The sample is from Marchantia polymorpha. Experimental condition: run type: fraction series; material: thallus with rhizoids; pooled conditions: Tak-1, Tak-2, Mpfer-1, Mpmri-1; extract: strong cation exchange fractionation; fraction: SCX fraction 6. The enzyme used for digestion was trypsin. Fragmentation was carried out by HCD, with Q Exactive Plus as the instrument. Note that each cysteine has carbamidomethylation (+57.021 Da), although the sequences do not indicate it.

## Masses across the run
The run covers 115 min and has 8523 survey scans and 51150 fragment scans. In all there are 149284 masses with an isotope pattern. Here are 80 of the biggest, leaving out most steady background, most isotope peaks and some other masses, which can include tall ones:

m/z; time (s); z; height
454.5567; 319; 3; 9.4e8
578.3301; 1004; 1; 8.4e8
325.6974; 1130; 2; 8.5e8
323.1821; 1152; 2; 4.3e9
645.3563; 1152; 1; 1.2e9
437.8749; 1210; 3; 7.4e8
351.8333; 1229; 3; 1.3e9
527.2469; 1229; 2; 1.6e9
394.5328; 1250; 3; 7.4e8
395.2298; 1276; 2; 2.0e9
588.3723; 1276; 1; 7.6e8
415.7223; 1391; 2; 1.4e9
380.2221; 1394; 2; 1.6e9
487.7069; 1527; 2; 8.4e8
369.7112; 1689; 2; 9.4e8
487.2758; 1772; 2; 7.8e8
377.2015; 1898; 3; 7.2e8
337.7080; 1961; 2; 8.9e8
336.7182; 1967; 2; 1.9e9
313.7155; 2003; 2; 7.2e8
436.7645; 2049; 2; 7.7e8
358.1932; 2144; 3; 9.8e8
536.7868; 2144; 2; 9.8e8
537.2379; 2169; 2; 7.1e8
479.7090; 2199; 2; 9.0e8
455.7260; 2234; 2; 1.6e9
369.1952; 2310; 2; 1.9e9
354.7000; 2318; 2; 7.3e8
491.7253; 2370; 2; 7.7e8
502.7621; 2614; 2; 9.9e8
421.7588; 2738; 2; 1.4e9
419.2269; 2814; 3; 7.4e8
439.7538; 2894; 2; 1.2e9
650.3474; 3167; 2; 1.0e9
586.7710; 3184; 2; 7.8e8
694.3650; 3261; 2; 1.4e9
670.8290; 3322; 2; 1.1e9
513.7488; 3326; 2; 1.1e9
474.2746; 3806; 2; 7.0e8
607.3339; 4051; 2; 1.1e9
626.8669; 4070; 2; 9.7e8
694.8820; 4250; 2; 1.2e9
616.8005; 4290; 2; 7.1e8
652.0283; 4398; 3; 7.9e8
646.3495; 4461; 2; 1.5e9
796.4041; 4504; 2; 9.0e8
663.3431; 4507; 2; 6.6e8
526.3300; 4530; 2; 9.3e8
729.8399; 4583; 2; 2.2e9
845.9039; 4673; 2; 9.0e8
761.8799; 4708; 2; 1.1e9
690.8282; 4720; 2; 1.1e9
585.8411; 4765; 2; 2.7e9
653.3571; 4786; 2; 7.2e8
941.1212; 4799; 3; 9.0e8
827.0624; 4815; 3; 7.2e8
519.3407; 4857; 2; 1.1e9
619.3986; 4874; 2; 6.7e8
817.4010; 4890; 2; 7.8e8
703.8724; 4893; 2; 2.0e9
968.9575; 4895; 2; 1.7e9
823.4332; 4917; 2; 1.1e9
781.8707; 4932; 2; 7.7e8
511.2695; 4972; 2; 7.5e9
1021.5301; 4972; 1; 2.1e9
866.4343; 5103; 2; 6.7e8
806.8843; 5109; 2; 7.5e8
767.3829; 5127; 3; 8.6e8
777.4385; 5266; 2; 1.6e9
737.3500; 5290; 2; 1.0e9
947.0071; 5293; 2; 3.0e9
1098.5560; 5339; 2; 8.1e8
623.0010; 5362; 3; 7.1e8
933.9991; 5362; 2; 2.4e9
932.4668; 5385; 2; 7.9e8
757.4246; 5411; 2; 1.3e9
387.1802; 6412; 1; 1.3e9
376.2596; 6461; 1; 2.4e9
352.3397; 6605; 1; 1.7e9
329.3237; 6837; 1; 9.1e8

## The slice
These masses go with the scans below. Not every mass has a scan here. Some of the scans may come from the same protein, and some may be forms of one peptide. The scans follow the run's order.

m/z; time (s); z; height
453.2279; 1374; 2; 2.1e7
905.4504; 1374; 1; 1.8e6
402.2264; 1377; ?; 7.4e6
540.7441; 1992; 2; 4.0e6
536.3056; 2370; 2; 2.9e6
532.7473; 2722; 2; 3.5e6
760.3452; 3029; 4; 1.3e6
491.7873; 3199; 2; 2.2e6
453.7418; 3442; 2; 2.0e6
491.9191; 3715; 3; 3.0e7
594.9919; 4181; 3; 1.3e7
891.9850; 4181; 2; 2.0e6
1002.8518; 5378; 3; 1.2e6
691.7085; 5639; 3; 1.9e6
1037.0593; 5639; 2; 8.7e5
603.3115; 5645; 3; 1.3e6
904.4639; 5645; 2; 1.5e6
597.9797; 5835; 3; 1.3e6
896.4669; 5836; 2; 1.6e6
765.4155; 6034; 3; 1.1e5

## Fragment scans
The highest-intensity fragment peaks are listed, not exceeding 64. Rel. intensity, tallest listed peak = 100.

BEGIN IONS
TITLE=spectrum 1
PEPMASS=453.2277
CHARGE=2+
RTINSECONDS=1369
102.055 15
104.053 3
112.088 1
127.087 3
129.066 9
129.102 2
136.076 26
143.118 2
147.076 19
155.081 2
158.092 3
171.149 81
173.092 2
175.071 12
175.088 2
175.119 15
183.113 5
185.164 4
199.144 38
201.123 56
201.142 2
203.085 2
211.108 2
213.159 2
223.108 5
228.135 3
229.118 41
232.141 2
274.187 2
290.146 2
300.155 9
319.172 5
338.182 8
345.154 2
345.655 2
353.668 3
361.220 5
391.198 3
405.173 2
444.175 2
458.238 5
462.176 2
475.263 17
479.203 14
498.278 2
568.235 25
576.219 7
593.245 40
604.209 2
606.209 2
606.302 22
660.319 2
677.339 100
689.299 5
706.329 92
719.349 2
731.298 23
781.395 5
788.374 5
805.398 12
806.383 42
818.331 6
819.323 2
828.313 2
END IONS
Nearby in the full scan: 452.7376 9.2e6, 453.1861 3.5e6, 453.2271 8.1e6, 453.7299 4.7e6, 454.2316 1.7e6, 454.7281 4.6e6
Peak labels: 175.119 = y1 +R, 274.187 = y2 +V, 361.220 = y3 +S, 475.263 = y4 +N, 606.302 = y5 +M, 677.339 = y6 +A, 806.383 = y7 +E, 229.118 = b2 +VE, 300.155 = b3 +A, 158.092 = y1-NH3, 458.238 = y4-NH3, 660.319 = y6-NH3, 788.374 = y7-H2O, 211.108 = b2-H2O, 201.123 = a2, 102.055 = E immonium, 104.053 = M immonium, 112.088 = R-NH3 immonium
Suggested sequence: VEAMNSVR
Confidence: secure, 99%
From: Dienelactone hydrolase domain-containing protein (AXG93_59s1190, A0A176W2I1)
Apparently also in the isolation window: VVINCSGR, 2+, precursor 452.74. Ions: 199.144 = b2, 232.141 = y2, 319.172 = y3, 479.203 = y4, 593.245 = y5, 706.329 = y6, 805.398 = y7

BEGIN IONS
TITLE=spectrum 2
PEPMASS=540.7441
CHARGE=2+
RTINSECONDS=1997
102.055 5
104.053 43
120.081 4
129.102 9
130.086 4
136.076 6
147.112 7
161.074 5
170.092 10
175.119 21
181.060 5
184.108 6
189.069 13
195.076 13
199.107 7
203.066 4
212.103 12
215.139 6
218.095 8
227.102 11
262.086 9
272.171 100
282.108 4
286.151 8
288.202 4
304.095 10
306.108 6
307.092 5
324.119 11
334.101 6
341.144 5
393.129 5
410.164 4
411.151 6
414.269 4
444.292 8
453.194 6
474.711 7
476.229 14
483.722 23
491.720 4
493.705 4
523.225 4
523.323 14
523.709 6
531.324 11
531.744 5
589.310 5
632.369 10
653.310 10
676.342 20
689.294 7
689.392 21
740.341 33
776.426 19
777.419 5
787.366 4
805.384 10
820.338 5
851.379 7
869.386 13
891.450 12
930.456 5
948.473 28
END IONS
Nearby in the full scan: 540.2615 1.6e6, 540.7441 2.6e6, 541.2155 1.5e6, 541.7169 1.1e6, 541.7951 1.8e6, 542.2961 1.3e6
Peak labels: 175.119 = y1 +R, 453.194 = y3 +MM(ox), 653.310 = y5 +IS, 740.341 = y6 +S, 869.386 = y7 +E, 483.722 = y8^2 +P, 212.103 = b2 +NP, 341.144 = b3 +E, 476.229 = y4-CH4SO, 589.310 = y5-CH4SO, 676.342 = y6-CH4SO, 805.384 = y7-CH4SO, 851.379 = y7-H2O, 474.711 = y8-H2O^2, 195.076 = b2-NH3, 324.119 = b3-NH3, 410.164 = b4-H2O, 411.151 = b4-NH3, 184.108 = a2, 102.055 = E immonium, 104.053 = M immonium
Suggested sequence: NPESISMM(ox)R
Confidence: uncertain, 50%
Runners-up: NPESISM(ox)MR (uncertain, 50%)
The doubt is over which residue is modified.
From: Uncharacterized protein (Mp_5g17940, A0AAF6BJI3)
Apparently also in the isolation window: MGDSGTSGVLR, 2+, precursor 540.26. Ions: 189.069 = b2, 288.202 = y2, 304.095 = b3, 444.292 = y4, 531.324 = y5, 632.369 = y6, 689.392 = y7, 776.426 = y8, 891.450 = y9, 948.473 = y10

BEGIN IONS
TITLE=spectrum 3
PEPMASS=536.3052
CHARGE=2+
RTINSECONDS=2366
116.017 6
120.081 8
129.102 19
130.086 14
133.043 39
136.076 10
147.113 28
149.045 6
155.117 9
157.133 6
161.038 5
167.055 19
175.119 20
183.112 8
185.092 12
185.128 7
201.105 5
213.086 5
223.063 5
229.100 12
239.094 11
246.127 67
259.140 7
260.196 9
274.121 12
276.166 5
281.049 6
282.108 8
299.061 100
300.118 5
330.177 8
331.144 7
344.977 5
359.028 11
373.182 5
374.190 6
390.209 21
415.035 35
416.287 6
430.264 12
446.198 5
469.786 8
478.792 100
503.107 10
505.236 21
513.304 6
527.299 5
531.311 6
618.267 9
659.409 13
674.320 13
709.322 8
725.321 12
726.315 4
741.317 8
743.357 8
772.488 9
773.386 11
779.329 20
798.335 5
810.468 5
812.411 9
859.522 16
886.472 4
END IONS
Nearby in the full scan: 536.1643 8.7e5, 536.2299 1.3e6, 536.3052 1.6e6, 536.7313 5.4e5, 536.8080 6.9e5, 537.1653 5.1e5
Peak labels: 147.113 = y1 +K, 260.196 = y2 +I, 416.287 = y4 +GV, 531.311 = y5 +D, 659.409 = y6 +K, 772.488 = y7 +L, 859.522 = y8 +S, 430.264 = y8^2, 478.792 = y9^2 +P, 213.086 = b2 +DP, 300.118 = b3 +S, 812.411 = b8, 129.102 = y1-H2O, 130.086 = y1-NH3, 513.304 = y5-H2O, 469.786 = y9-H2O^2, 282.108 = b3-H2O, 185.092 = a2, 527.299 = p-H2O^2
Suggested sequence: DPSLKDGVIK
Confidence: secure, 99%
From: acetylglutamate kinase (AXG93_2752s1960, A0A176VTP7)

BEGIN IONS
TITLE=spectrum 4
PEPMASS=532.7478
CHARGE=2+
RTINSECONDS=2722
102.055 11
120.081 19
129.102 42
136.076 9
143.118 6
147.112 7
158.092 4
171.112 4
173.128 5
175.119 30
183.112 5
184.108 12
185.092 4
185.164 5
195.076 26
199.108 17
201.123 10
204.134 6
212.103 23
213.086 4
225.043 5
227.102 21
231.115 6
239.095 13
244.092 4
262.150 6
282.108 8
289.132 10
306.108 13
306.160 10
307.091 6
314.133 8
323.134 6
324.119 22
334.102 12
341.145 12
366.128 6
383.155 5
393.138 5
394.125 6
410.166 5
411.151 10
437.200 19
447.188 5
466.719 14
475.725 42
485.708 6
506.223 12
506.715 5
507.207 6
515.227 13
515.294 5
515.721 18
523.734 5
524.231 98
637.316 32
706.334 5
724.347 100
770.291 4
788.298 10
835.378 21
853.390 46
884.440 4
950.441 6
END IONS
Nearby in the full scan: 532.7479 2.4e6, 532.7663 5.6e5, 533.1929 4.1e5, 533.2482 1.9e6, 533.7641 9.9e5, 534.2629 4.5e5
Peak labels: 175.119 = y1 +R, 306.160 = y2 +M, 437.200 = y3 +M, 524.231 = y4 +S, 637.316 = y5 +I, 724.347 = y6 +S, 853.390 = y7 +E, 950.441 = y8 +P, 475.725 = y8^2, 212.103 = b2 +NP, 341.145 = b3 +E, 158.092 = y1-NH3, 289.132 = y2-NH3, 506.223 = y4-H2O, 507.207 = y4-NH3, 706.334 = y6-H2O, 835.378 = y7-H2O, 466.719 = y8-H2O^2, 195.076 = b2-NH3, 323.134 = b3-H2O, 324.119 = b3-NH3, 410.166 = b4-H2O, 411.151 = b4-NH3, 184.108 = a2, 173.128 = int(SI-CO), 183.112 = int(SI-H2O), 199.108 = int(PE-CO), 201.123 = int(SI), 227.102 = int(PE), 314.133 = int(PES), 102.055 = E immonium
Suggested sequence: NPESISMMR
Confidence: secure, 99%
From: Uncharacterized protein (Mp_5g17940, A0AAF6BJI3)

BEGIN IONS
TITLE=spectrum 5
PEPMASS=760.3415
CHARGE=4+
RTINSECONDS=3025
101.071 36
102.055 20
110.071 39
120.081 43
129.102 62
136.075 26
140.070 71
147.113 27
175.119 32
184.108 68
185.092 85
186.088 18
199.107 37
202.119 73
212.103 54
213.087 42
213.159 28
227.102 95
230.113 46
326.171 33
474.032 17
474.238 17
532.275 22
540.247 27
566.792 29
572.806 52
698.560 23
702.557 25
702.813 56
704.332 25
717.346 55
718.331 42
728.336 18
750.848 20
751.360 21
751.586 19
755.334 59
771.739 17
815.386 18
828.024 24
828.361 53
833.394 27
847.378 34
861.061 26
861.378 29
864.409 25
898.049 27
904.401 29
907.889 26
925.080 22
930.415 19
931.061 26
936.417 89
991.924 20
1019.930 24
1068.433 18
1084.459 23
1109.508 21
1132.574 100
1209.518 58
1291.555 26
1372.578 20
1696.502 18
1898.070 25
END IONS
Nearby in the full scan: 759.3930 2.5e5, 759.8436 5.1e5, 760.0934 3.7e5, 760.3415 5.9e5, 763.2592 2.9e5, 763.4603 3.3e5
Peak labels: 147.113 = y1 +K, 532.275 = y4 +QQE, 717.346 = y6 +GQ, 864.409 = y7 +F, 1209.518 = y10 +TDE, 1372.578 = y11 +Y, 755.334 = y12^2 +H, 847.378 = y14^2 +PS, 1019.930 = y18^2, 1084.459 = y19^2 +E, 828.024 = y22^3 +ADK, 861.061 = y23^3 +V, 936.417 = y25^3 +PE, 230.113 = b2 +QT, 129.102 = y1-H2O, 212.103 = b2-H2O, 213.087 = b2-NH3, 101.071 = a1, 202.119 = a2, 326.171 = int(PEV), 102.055 = E immonium, 110.071 = H immonium, 120.081 = F immonium, 136.075 = Y immonium, 828.361 = y22^3 M+1
Suggested sequence: QTPEVADKEGNSSPSHYTDEFGQQQEK via the M+2 peak
Confidence: probable, 95%
From: Uncharacterized protein (AXG93_1504s1210, A0A176VPU2)

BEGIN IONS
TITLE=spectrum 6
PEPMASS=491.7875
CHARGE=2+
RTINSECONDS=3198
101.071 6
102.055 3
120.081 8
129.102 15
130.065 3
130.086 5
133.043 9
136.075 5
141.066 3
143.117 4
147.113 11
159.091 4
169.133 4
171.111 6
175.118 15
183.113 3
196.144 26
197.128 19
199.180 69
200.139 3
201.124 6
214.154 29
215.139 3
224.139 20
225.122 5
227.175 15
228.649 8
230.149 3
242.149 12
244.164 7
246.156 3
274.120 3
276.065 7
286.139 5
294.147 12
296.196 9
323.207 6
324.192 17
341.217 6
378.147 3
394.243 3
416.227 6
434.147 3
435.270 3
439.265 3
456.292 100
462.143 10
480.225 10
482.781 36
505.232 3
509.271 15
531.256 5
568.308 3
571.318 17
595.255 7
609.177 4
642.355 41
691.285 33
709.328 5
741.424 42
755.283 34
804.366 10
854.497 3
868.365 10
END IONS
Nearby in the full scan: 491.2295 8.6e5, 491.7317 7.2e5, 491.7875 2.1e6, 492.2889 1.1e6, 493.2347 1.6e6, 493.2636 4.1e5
Peak labels: 175.118 = y1 +R, 246.156 = y2 +A, 456.292 = y4 +PI, 228.649 = y4^2, 571.318 = y5 +D, 642.355 = y6 +A, 741.424 = y7 +V, 242.149 = b2 +QL, 341.217 = b3 +V, 439.265 = y4-NH3, 224.139 = b2-H2O, 225.122 = b2-NH3, 323.207 = b3-H2O, 324.192 = b3-NH3, 394.243 = b4-H2O, 509.271 = b5-H2O, 101.071 = a1, 214.154 = a2, 482.781 = p-H2O^2, 143.117 = int(VA-CO), 171.111 = int(VA), 286.139 = int(VAD)
Suggested sequence: QLVADPIAR
Confidence: secure, 99%
From: RNA helicase (Mp_4g08260, A0AAF6B7P4)
Apparently also in the isolation window: LLCDWM(ox)K, 2+, precursor 491.23. Ions: 147.113 = y1, 227.175 = b2, 294.147 = y2, 480.225 = y3, 595.255 = y4, 755.283 = y5, 868.365 = y6

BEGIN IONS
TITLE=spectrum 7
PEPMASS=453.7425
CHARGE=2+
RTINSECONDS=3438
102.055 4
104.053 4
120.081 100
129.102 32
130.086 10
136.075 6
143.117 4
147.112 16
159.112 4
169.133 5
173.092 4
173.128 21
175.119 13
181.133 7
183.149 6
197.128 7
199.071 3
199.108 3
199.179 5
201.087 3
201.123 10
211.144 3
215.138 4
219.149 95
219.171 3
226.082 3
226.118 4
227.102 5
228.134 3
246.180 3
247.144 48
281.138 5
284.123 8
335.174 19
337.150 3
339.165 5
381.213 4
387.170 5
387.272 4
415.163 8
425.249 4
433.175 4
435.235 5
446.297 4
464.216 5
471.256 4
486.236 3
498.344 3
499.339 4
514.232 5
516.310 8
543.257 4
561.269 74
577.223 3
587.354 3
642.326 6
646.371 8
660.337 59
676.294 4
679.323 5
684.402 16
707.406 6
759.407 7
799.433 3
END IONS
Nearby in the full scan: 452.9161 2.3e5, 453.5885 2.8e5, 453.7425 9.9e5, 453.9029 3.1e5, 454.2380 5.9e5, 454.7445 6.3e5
Peak labels: 147.112 = y1 +K, 335.174 = y3 +GM, 464.216 = y4 +E, 561.269 = y5 +P, 281.138 = y5^2, 660.337 = y6 +V, 759.407 = y7 +V, 247.144 = b2 +FV, 129.102 = y1-H2O, 130.086 = y1-NH3, 543.257 = y5-H2O, 642.326 = y6-H2O, 425.249 = b4-H2O, 219.149 = a2, 169.133 = int(VP-CO), 197.128 = int(VP), 199.108 = int(PE-CO), 227.102 = int(PE), 284.123 = int(PEG), 415.163 = int(PEGM), 102.055 = E immonium, 104.053 = M immonium, 120.081 = F immonium
Suggested sequence: FVVPEGMK
Confidence: secure, 99%
From: DNA-directed RNA polymerase RBP11-like dimerisation domain-containing protein (AXG93_1847s1250, A0A176VFI8)
Apparently also in the isolation window: VSDKMDPAELVR, 3+, precursor 453.90. Ions: 175.119 = y1, 387.272 = y3, 516.310 = y4, 587.354 = y5, 676.294 = b6, 684.402 = y6, 799.433 = y7

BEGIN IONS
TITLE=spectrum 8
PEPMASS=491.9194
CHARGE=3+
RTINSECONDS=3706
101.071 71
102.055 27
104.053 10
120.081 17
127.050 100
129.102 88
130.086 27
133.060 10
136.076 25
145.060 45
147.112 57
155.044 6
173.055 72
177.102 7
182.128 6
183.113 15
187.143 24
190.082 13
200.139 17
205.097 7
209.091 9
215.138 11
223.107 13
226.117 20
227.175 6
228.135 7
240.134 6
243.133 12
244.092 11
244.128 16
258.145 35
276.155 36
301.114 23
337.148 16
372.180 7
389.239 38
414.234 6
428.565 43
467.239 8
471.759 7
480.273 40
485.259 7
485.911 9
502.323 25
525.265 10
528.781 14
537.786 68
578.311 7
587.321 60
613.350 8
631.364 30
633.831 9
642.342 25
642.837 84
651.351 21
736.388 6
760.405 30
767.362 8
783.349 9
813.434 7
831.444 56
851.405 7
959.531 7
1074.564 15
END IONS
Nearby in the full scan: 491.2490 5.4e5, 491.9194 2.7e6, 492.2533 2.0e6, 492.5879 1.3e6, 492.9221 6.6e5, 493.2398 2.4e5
Peak labels: 147.112 = y1 +K, 276.155 = y2 +E, 389.239 = y3 +L, 502.323 = y4 +L, 631.364 = y5 +E, 760.405 = y6 +E, 831.444 = y7 +A, 959.531 = y8 +K, 480.273 = y8^2, 1074.564 = y9 +D, 537.786 = y9^2, 587.321 = y10^2 +V, 651.351 = y11^2 +Q, 173.055 = b2 +GD, 301.114 = b3 +Q, 129.102 = y1-H2O, 130.086 = y1-NH3, 258.145 = y2-H2O, 613.350 = y5-H2O, 813.434 = y7-H2O, 471.759 = y8-NH3^2, 528.781 = y9-H2O^2, 578.311 = y10-H2O^2, 642.342 = y11-H2O^2, 642.837 = y11-NH3^2, 155.044 = b2-H2O, 145.060 = a2, 485.911 = p-H2O^3, 200.139 = int(KA), 215.138 = int(EL-CO), 227.175 = int(LL), 228.135 = int(QV), 243.133 = int(EL), 244.092 = int(DQ), 244.128 = int(DK), 414.234 = int(VDKA), 485.259 = int(EELL), 101.071 = Q immonium, 102.055 = E immonium
Suggested sequence: GDQVDKAEELLEK
Confidence: secure, 99%
From: Uncharacterized protein (Mp_5g17940, A0AAF6BJI3)

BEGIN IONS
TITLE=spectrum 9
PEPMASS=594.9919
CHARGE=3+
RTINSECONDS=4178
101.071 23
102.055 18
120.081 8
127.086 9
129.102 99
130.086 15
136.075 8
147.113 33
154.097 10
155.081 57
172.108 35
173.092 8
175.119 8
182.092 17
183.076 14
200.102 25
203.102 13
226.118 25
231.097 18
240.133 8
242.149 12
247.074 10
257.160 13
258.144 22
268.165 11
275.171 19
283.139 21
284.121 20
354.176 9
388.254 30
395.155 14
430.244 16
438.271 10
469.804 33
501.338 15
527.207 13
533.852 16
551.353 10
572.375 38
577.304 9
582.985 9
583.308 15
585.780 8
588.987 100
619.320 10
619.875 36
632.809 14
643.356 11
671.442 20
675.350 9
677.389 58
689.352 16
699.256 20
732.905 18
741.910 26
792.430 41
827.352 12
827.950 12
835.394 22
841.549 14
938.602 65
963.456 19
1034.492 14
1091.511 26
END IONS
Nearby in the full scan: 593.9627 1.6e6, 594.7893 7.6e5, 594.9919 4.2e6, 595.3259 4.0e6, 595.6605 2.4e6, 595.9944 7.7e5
Peak labels: 147.113 = y1 +K, 275.171 = y2 +Q, 388.254 = y3 +L, 501.338 = y4 +I, 572.375 = y5 +A, 671.442 = y6 +V, 841.549 = y8 +GL, 938.602 = y9 +P, 469.804 = y9^2, 533.852 = y10^2 +K, 619.875 = y12^2 +GD, 677.389 = y13^2 +D, 741.910 = y14^2 +E, 792.430 = y15^2 +T, 827.950 = y16^2 +A, 200.102 = b2 +QA, 129.102 = y1-H2O, 130.086 = y1-NH3, 257.160 = y2-H2O, 258.144 = y2-NH3, 732.905 = y14-H2O^2, 182.092 = b2-H2O, 183.076 = b2-NH3, 283.139 = b3-H2O, 284.121 = b3-NH3, 527.207 = b5-H2O, 699.256 = b7-H2O, 827.352 = b8-H2O, 632.809 = b13-H2O^2, 689.352 = b14-H2O^2, 101.071 = a1, 172.108 = a2, 588.987 = p-H2O^3, 127.086 = int(PG-CO), 155.081 = int(PG), 173.092 = int(AT), 203.102 = int(TE-CO), 231.097 = int(TE), 242.149 = int(LQ), 268.165 = int(PGL), 438.271 = int(PGLVA), 551.353 = int(PGLVAI), 102.055 = E immonium
Suggested sequence: QATEDGDKPGLVAILQK
Confidence: secure, 99%
From: Uncharacterized protein (Mp_5g17940, A0AAF6BJI3)

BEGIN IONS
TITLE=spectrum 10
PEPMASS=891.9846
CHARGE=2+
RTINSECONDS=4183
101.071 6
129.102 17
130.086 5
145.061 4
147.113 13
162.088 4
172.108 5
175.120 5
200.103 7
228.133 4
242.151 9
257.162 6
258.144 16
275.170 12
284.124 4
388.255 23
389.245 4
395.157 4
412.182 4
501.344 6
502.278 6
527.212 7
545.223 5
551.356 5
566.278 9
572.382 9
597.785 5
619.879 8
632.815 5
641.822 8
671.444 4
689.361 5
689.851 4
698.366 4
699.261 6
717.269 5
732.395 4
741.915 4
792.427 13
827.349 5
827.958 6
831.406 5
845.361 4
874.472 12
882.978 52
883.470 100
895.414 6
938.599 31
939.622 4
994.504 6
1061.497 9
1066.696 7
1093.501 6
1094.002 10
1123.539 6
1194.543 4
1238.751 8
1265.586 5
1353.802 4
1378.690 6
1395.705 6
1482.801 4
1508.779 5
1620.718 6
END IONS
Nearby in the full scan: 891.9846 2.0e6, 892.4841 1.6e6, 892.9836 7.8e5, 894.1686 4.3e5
Same neutral mass as scan 9, in a different charge state and at about the same time. Recurring here: scan 9's y4, y5, y6, y9, y12^2, y14^2, y15^2 and y16^2.
Peak labels: 147.113 = y1 +K, 275.170 = y2 +Q, 388.255 = y3 +L, 501.344 = y4 +I, 572.382 = y5 +A, 671.444 = y6 +V, 938.599 = y9 +PGL, 1066.696 = y10 +K, 1238.751 = y12 +GD, 619.879 = y12^2, 1482.801 = y14 +ED, 741.915 = y14^2, 792.427 = y15^2 +T, 827.958 = y16^2 +A, 200.103 = b2 +QA, 545.223 = b5 +TED, 717.269 = b7 +GD, 845.361 = b8 +K, 641.822 = b13^2, 1395.705 = b14 +I, 698.366 = b14^2, 1508.779 = b15 +L, 129.102 = y1-H2O, 130.086 = y1-NH3, 257.162 = y2-H2O, 258.144 = y2-NH3, 284.124 = b3-NH3, 412.182 = b4-H2O, 527.212 = b5-H2O, 699.261 = b7-H2O, 827.349 = b8-H2O, 1194.543 = b12-NH3, 597.785 = b12-NH3^2, 1265.586 = b13-NH3, 632.815 = b13-H2O^2, 1378.690 = b14-NH3, 689.361 = b14-H2O^2, 689.851 = b14-NH3^2, 101.071 = a1, 172.108 = a2, 882.978 = p-H2O^2, 883.470 = p-NH3^2, 242.151 = int(LQ), 551.356 = int(PGLVAI)
Suggested sequence: QATEDGDKPGLVAILQK
Confidence: secure, 99%
From: Uncharacterized protein (Mp_5g17940, A0AAF6BJI3)

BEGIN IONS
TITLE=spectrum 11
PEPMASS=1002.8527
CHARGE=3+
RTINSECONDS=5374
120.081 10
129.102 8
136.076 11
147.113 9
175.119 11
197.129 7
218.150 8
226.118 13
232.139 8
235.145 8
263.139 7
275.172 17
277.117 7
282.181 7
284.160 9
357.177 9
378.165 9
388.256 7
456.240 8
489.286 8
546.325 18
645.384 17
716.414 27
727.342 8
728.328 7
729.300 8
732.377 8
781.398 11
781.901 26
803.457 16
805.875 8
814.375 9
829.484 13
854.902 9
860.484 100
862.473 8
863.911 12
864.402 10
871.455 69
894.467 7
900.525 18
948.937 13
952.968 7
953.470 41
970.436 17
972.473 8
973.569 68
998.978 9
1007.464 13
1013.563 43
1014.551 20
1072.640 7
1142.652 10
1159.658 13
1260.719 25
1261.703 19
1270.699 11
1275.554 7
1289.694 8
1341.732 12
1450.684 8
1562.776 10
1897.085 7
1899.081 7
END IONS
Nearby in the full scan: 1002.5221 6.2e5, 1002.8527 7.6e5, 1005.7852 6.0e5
Peak labels: 147.113 = y1 +K, 218.150 = y2 +A, 275.172 = y3 +G, 388.256 = y4 +I, 546.325 = y6 +GT, 803.457 = y9 +SAV, 860.484 = y10 +G, 973.569 = y11 +L, 1072.640 = y12 +V, 1260.719 = y14 +TS, 129.102 = y1-H2O, 1142.652 = y13-NH3, 282.181 = b3-H2O, 727.342 = b14-H2O^2, 814.375 = b16-H2O^2, 863.911 = b17-H2O^2, 864.402 = b17-NH3^2, 284.160 = int(SPV)
Suggested sequence: VSLEDNSEEGKSPVSSVTSVLGSAVGTIGAK via the M+2 peak
Confidence: probable, 90%
From: Uncharacterized protein (AXG93_1504s1210, A0A176VPU2)

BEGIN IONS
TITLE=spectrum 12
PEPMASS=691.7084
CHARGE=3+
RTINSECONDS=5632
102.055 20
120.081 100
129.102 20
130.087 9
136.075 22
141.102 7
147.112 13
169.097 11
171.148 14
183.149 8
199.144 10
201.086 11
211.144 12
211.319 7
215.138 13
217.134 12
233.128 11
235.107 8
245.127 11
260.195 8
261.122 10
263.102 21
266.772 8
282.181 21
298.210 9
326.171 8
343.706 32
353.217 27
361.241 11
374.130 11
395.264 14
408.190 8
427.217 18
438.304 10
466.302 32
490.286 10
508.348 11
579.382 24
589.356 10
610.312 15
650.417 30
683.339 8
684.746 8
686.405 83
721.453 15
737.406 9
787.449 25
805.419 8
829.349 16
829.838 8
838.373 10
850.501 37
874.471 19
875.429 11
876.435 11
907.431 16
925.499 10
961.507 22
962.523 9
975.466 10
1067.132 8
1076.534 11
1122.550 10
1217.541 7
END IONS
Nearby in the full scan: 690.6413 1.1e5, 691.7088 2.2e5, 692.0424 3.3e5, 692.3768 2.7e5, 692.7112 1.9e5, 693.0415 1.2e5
Peak labels: 147.112 = y1 +K, 260.195 = y2 +I, 361.241 = y3 +T, 490.286 = y4 +E, 589.356 = y5 +V, 686.405 = y6 +P, 343.706 = y6^2, 787.449 = y7 +T, 874.471 = y8 +S, 961.507 = y9 +S, 1076.534 = y10 +D, 169.097 = b2 +AP, 282.181 = b3 +L, 353.217 = b4 +A, 466.302 = b5 +I, 579.382 = b6 +L, 650.417 = b7 +A, 721.453 = b8 +A, 850.501 = b9 +E, 129.102 = y1-H2O, 130.087 = y1-NH3, 141.102 = a2, 438.304 = a5, 183.149 = int(PL-CO), 201.086 = int(AE), 211.144 = int(PL), 215.138 = int(TI), 235.107 = int(FD-CO), 263.102 = int(FD), 298.210 = int(LAI), 326.171 = int(PVE), 395.264 = int(PLAI), 427.217 = int(TPVE), 508.348 = int(PLAIL), 102.055 = E immonium, 120.081 = F immonium
Suggested sequence: APLAILAAEFDSSTPVETIK
Confidence: secure, 99%
From: Dienelactone hydrolase domain-containing protein (AXG93_59s1190, A0A176W2I1)

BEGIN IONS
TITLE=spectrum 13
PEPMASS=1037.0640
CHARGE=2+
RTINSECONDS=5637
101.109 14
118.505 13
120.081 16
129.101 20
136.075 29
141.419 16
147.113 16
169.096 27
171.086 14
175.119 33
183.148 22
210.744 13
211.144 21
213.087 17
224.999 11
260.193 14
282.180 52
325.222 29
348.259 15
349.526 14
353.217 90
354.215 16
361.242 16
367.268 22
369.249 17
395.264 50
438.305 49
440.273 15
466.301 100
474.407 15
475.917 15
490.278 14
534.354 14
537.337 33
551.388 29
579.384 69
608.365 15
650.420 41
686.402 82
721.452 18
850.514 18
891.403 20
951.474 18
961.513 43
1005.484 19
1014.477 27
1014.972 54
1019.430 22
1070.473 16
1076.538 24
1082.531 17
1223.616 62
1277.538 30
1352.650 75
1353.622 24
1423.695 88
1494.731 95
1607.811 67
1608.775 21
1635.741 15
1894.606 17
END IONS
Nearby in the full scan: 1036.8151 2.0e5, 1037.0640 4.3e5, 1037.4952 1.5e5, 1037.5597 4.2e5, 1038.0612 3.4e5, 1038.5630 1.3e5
The same neutral mass as scan 12, in a different charge state and at about the same time. Recurring here: that scan's b9, y1, y2, y3, y4, y6, y9 and y10.
Peak labels: 147.113 = y1 +K, 260.193 = y2 +I, 361.242 = y3 +T, 490.278 = y4 +E, 686.402 = y6 +PV, 961.513 = y9 +SST, 1076.538 = y10 +D, 1223.616 = y11 +F, 1352.650 = y12 +E, 1423.695 = y13 +A, 1494.731 = y14 +A, 1607.811 = y15 +L, 169.096 = b2 +AP, 282.180 = b3 +L, 353.217 = b4 +A, 466.301 = b5 +I, 579.384 = b6 +L, 650.420 = b7 +A, 721.452 = b8 +A, 850.514 = b9 +E, 129.101 = y1-H2O, 325.222 = a4, 438.305 = a5, 551.388 = a6, 183.148 = int(PL-CO), 211.144 = int(PL), 369.249 = int(AILA), 395.264 = int(PLAI), 120.081 = F immonium
Suggested sequence: APLAILAAEFDSSTPVETIK
Confidence: secure, 99%
From: Dienelactone hydrolase domain-containing protein (AXG93_59s1190, A0A176W2I1)

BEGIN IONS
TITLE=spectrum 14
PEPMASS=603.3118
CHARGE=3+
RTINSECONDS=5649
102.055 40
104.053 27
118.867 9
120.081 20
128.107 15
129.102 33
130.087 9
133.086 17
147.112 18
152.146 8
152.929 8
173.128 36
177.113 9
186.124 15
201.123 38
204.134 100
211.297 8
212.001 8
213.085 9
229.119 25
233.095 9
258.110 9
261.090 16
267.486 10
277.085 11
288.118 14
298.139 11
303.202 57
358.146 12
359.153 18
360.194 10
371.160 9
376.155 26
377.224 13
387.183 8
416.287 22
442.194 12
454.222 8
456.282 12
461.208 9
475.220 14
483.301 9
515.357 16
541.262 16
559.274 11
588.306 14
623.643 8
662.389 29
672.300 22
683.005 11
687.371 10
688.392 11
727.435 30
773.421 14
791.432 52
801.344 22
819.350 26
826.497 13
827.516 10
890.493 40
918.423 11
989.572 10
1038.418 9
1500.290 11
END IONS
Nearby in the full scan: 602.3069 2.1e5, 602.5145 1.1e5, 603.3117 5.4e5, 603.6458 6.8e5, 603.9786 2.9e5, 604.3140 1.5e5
Peak labels: 147.112 = y1 +K, 204.134 = y2 +G, 303.202 = y3 +V, 416.287 = y4 +L, 515.357 = y5 +V, 662.389 = y6 +M(ox), 791.432 = y7 +E, 890.493 = y8 +V, 989.572 = y9 +V, 201.123 = b2 +VT, 387.183 = b4 +DA, 559.274 = b6 +AT, 819.350 = b8 +ME, 918.423 = b9 +V, 129.102 = y1-H2O, 130.087 = y1-NH3, 186.124 = y2-H2O, 727.435 = y7-CH4SO, 773.421 = y7-H2O, 826.497 = y8-CH4SO, 298.139 = b3-H2O, 541.262 = b6-H2O, 672.300 = b7-H2O, 801.344 = b8-H2O, 173.128 = a2, 229.119 = int(EV), 233.095 = int(TM), 258.110 = int(DAA), 261.090 = int(ME), 277.085 = int(EM(ox)), 288.118 = int(TDA), 358.146 = int(VEM(ox)-H2O), 359.153 = int(TDAA), 360.194 = int(M(ox)VL), 376.155 = int(VEM(ox)), 461.208 = int(TMEV), 475.220 = int(VVEM(ox)), 102.055 = E immonium, 104.053 = M immonium
Suggested sequence: VTDAATMEVVEM(ox)VLVGK
Confidence: secure, 99%
From: acetylglutamate kinase (AXG93_2752s1960, A0A176VTP7)

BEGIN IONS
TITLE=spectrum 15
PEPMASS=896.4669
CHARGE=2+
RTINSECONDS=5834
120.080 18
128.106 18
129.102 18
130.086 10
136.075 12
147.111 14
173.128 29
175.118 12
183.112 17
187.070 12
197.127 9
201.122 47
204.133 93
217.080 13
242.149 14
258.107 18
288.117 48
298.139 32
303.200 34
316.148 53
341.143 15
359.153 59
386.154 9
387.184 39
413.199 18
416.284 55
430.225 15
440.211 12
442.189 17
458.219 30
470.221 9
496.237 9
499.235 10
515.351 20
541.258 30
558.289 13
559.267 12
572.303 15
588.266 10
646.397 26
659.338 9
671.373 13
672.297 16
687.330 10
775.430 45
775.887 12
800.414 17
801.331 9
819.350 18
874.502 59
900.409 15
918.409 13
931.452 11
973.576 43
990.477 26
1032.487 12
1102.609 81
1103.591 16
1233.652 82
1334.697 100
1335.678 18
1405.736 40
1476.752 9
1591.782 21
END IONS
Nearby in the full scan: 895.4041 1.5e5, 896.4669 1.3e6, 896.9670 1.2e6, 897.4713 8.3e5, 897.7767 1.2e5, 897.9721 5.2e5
Compared with scan 14, this peptide measures about 15.99 Da lighter. Shared peaks include that scan's b6, b8, b9, y1, y2, y3, y4 and y5. Shifted by that mass: scan 14's y6 to 646.397, y7 to 775.430, y8 to 874.502, y9 to 973.576.
Peak labels: 147.111 = y1 +K, 204.133 = y2 +G, 303.200 = y3 +V, 416.284 = y4 +L, 515.351 = y5 +V, 646.397 = y6 +M, 775.430 = y7 +E, 874.502 = y8 +V, 973.576 = y9 +V, 1102.609 = y10 +E, 1233.652 = y11 +M, 1334.697 = y12 +T, 1405.736 = y13 +A, 1476.752 = y14 +A, 1591.782 = y15 +D, 201.122 = b2 +VT, 316.148 = b3 +D, 387.184 = b4 +A, 458.219 = b5 +A, 559.267 = b6 +T, 819.350 = b8 +ME, 918.409 = b9 +V, 129.102 = y1-H2O, 130.086 = y1-NH3, 659.338 = y12-NH3^2, 183.112 = b2-H2O, 298.139 = b3-H2O, 440.211 = b5-H2O, 541.258 = b6-H2O, 672.297 = b7-H2O, 801.331 = b8-H2O, 900.409 = b9-H2O, 173.128 = a2, 430.225 = a5, 187.070 = int(DA), 217.080 = int(TD), 258.107 = int(DAA), 288.117 = int(TDA), 359.153 = int(TDAA)
Suggested sequence: VTDAATMEVVEMVLVGK
Confidence: secure, 99%
From: acetylglutamate kinase (AXG93_2752s1960, A0A176VTP7)

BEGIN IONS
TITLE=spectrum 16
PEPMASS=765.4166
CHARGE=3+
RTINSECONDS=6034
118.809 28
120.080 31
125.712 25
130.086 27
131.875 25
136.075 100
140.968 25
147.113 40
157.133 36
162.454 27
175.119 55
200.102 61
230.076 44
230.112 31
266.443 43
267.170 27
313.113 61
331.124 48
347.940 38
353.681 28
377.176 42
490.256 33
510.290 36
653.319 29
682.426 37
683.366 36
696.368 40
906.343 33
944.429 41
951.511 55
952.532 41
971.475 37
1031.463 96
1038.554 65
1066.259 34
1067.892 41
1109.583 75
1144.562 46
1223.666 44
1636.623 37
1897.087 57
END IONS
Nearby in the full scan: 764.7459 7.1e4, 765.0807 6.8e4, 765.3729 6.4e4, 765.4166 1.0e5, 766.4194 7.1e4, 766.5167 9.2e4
Peak labels: no assignments
Suggested sequence: no reliable match

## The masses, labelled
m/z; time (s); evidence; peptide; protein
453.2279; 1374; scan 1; VEAMNSVR; Dienelactone hydrolase domain-containing protein (A0A176W2I1)
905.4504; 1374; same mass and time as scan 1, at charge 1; VEAMNSVR; Dienelactone hydrolase domain-containing protein (A0A176W2I1)
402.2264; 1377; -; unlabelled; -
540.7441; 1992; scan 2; NPESISMM(ox)R (site uncertain); Uncharacterized protein (A0AAF6BJI3)
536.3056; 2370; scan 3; DPSLKDGVIK; acetylglutamate kinase (A0A176VTP7)
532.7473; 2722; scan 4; NPESISMMR; Uncharacterized protein (A0AAF6BJI3)
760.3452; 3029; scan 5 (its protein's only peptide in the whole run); QTPEVADKEGNSSPSHYTDEFGQQQEK via the M+2 peak; Uncharacterized protein (A0A176VPU2) (rests on one peptide)
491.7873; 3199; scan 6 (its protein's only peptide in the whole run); QLVADPIAR; RNA helicase (A0AAF6B7P4) (rests on one peptide)
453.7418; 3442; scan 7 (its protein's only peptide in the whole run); FVVPEGMK; DNA-directed RNA polymerase RBP11-like dimerisation domain-containing protein (A0A176VFI8) (rests on one peptide)
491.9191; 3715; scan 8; GDQVDKAEELLEK; Uncharacterized protein (A0AAF6BJI3)
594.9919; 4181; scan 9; QATEDGDKPGLVAILQK; Uncharacterized protein (A0AAF6BJI3)
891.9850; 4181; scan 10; QATEDGDKPGLVAILQK; Uncharacterized protein (A0AAF6BJI3)
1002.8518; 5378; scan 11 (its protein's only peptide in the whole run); VSLEDNSEEGKSPVSSVTSVLGSAVGTIGAK via the M+2 peak; Uncharacterized protein (A0A176VPU2) (rests on one peptide)
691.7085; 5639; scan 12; APLAILAAEFDSSTPVETIK; Dienelactone hydrolase domain-containing protein (A0A176W2I1)
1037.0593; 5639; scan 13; APLAILAAEFDSSTPVETIK; Dienelactone hydrolase domain-containing protein (A0A176W2I1)
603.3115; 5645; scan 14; VTDAATMEVVEM(ox)VLVGK; acetylglutamate kinase (A0A176VTP7)
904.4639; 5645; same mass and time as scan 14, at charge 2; VTDAATMEVVEM(ox)VLVGK; acetylglutamate kinase (A0A176VTP7)
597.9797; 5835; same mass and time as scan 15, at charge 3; VTDAATMEVVEMVLVGK; acetylglutamate kinase (A0A176VTP7)
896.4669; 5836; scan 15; VTDAATMEVVEMVLVGK; acetylglutamate kinase (A0A176VTP7)
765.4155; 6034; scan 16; unlabelled; -

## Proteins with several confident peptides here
- Scans 1, 12 and 13: 2 peptides of Dienelactone hydrolase domain-containing protein (AXG93_59s1190, A0A176W2I1). These scans cover residues 170-197 of its 268 residues.
- Scans 2, 4, 8, 9 and 10: 3 peptides of Uncharacterized protein (Mp_5g17940, A0AAF6BJI3). These scans cover residues 246-254, 280-296 and 315-327 of its 404 residues.
- Scans 3, 14 and 15: 2 peptides of acetylglutamate kinase (AXG93_2752s1960, A0A176VTP7). These scans cover residues 102-111 and 152-168 of its 371 residues.
- Scans 5 and 11: 2 peptides of Uncharacterized protein (AXG93_1504s1210, A0A176VPU2). These scans cover residues 462-488 and 514-544 of its 676 residues.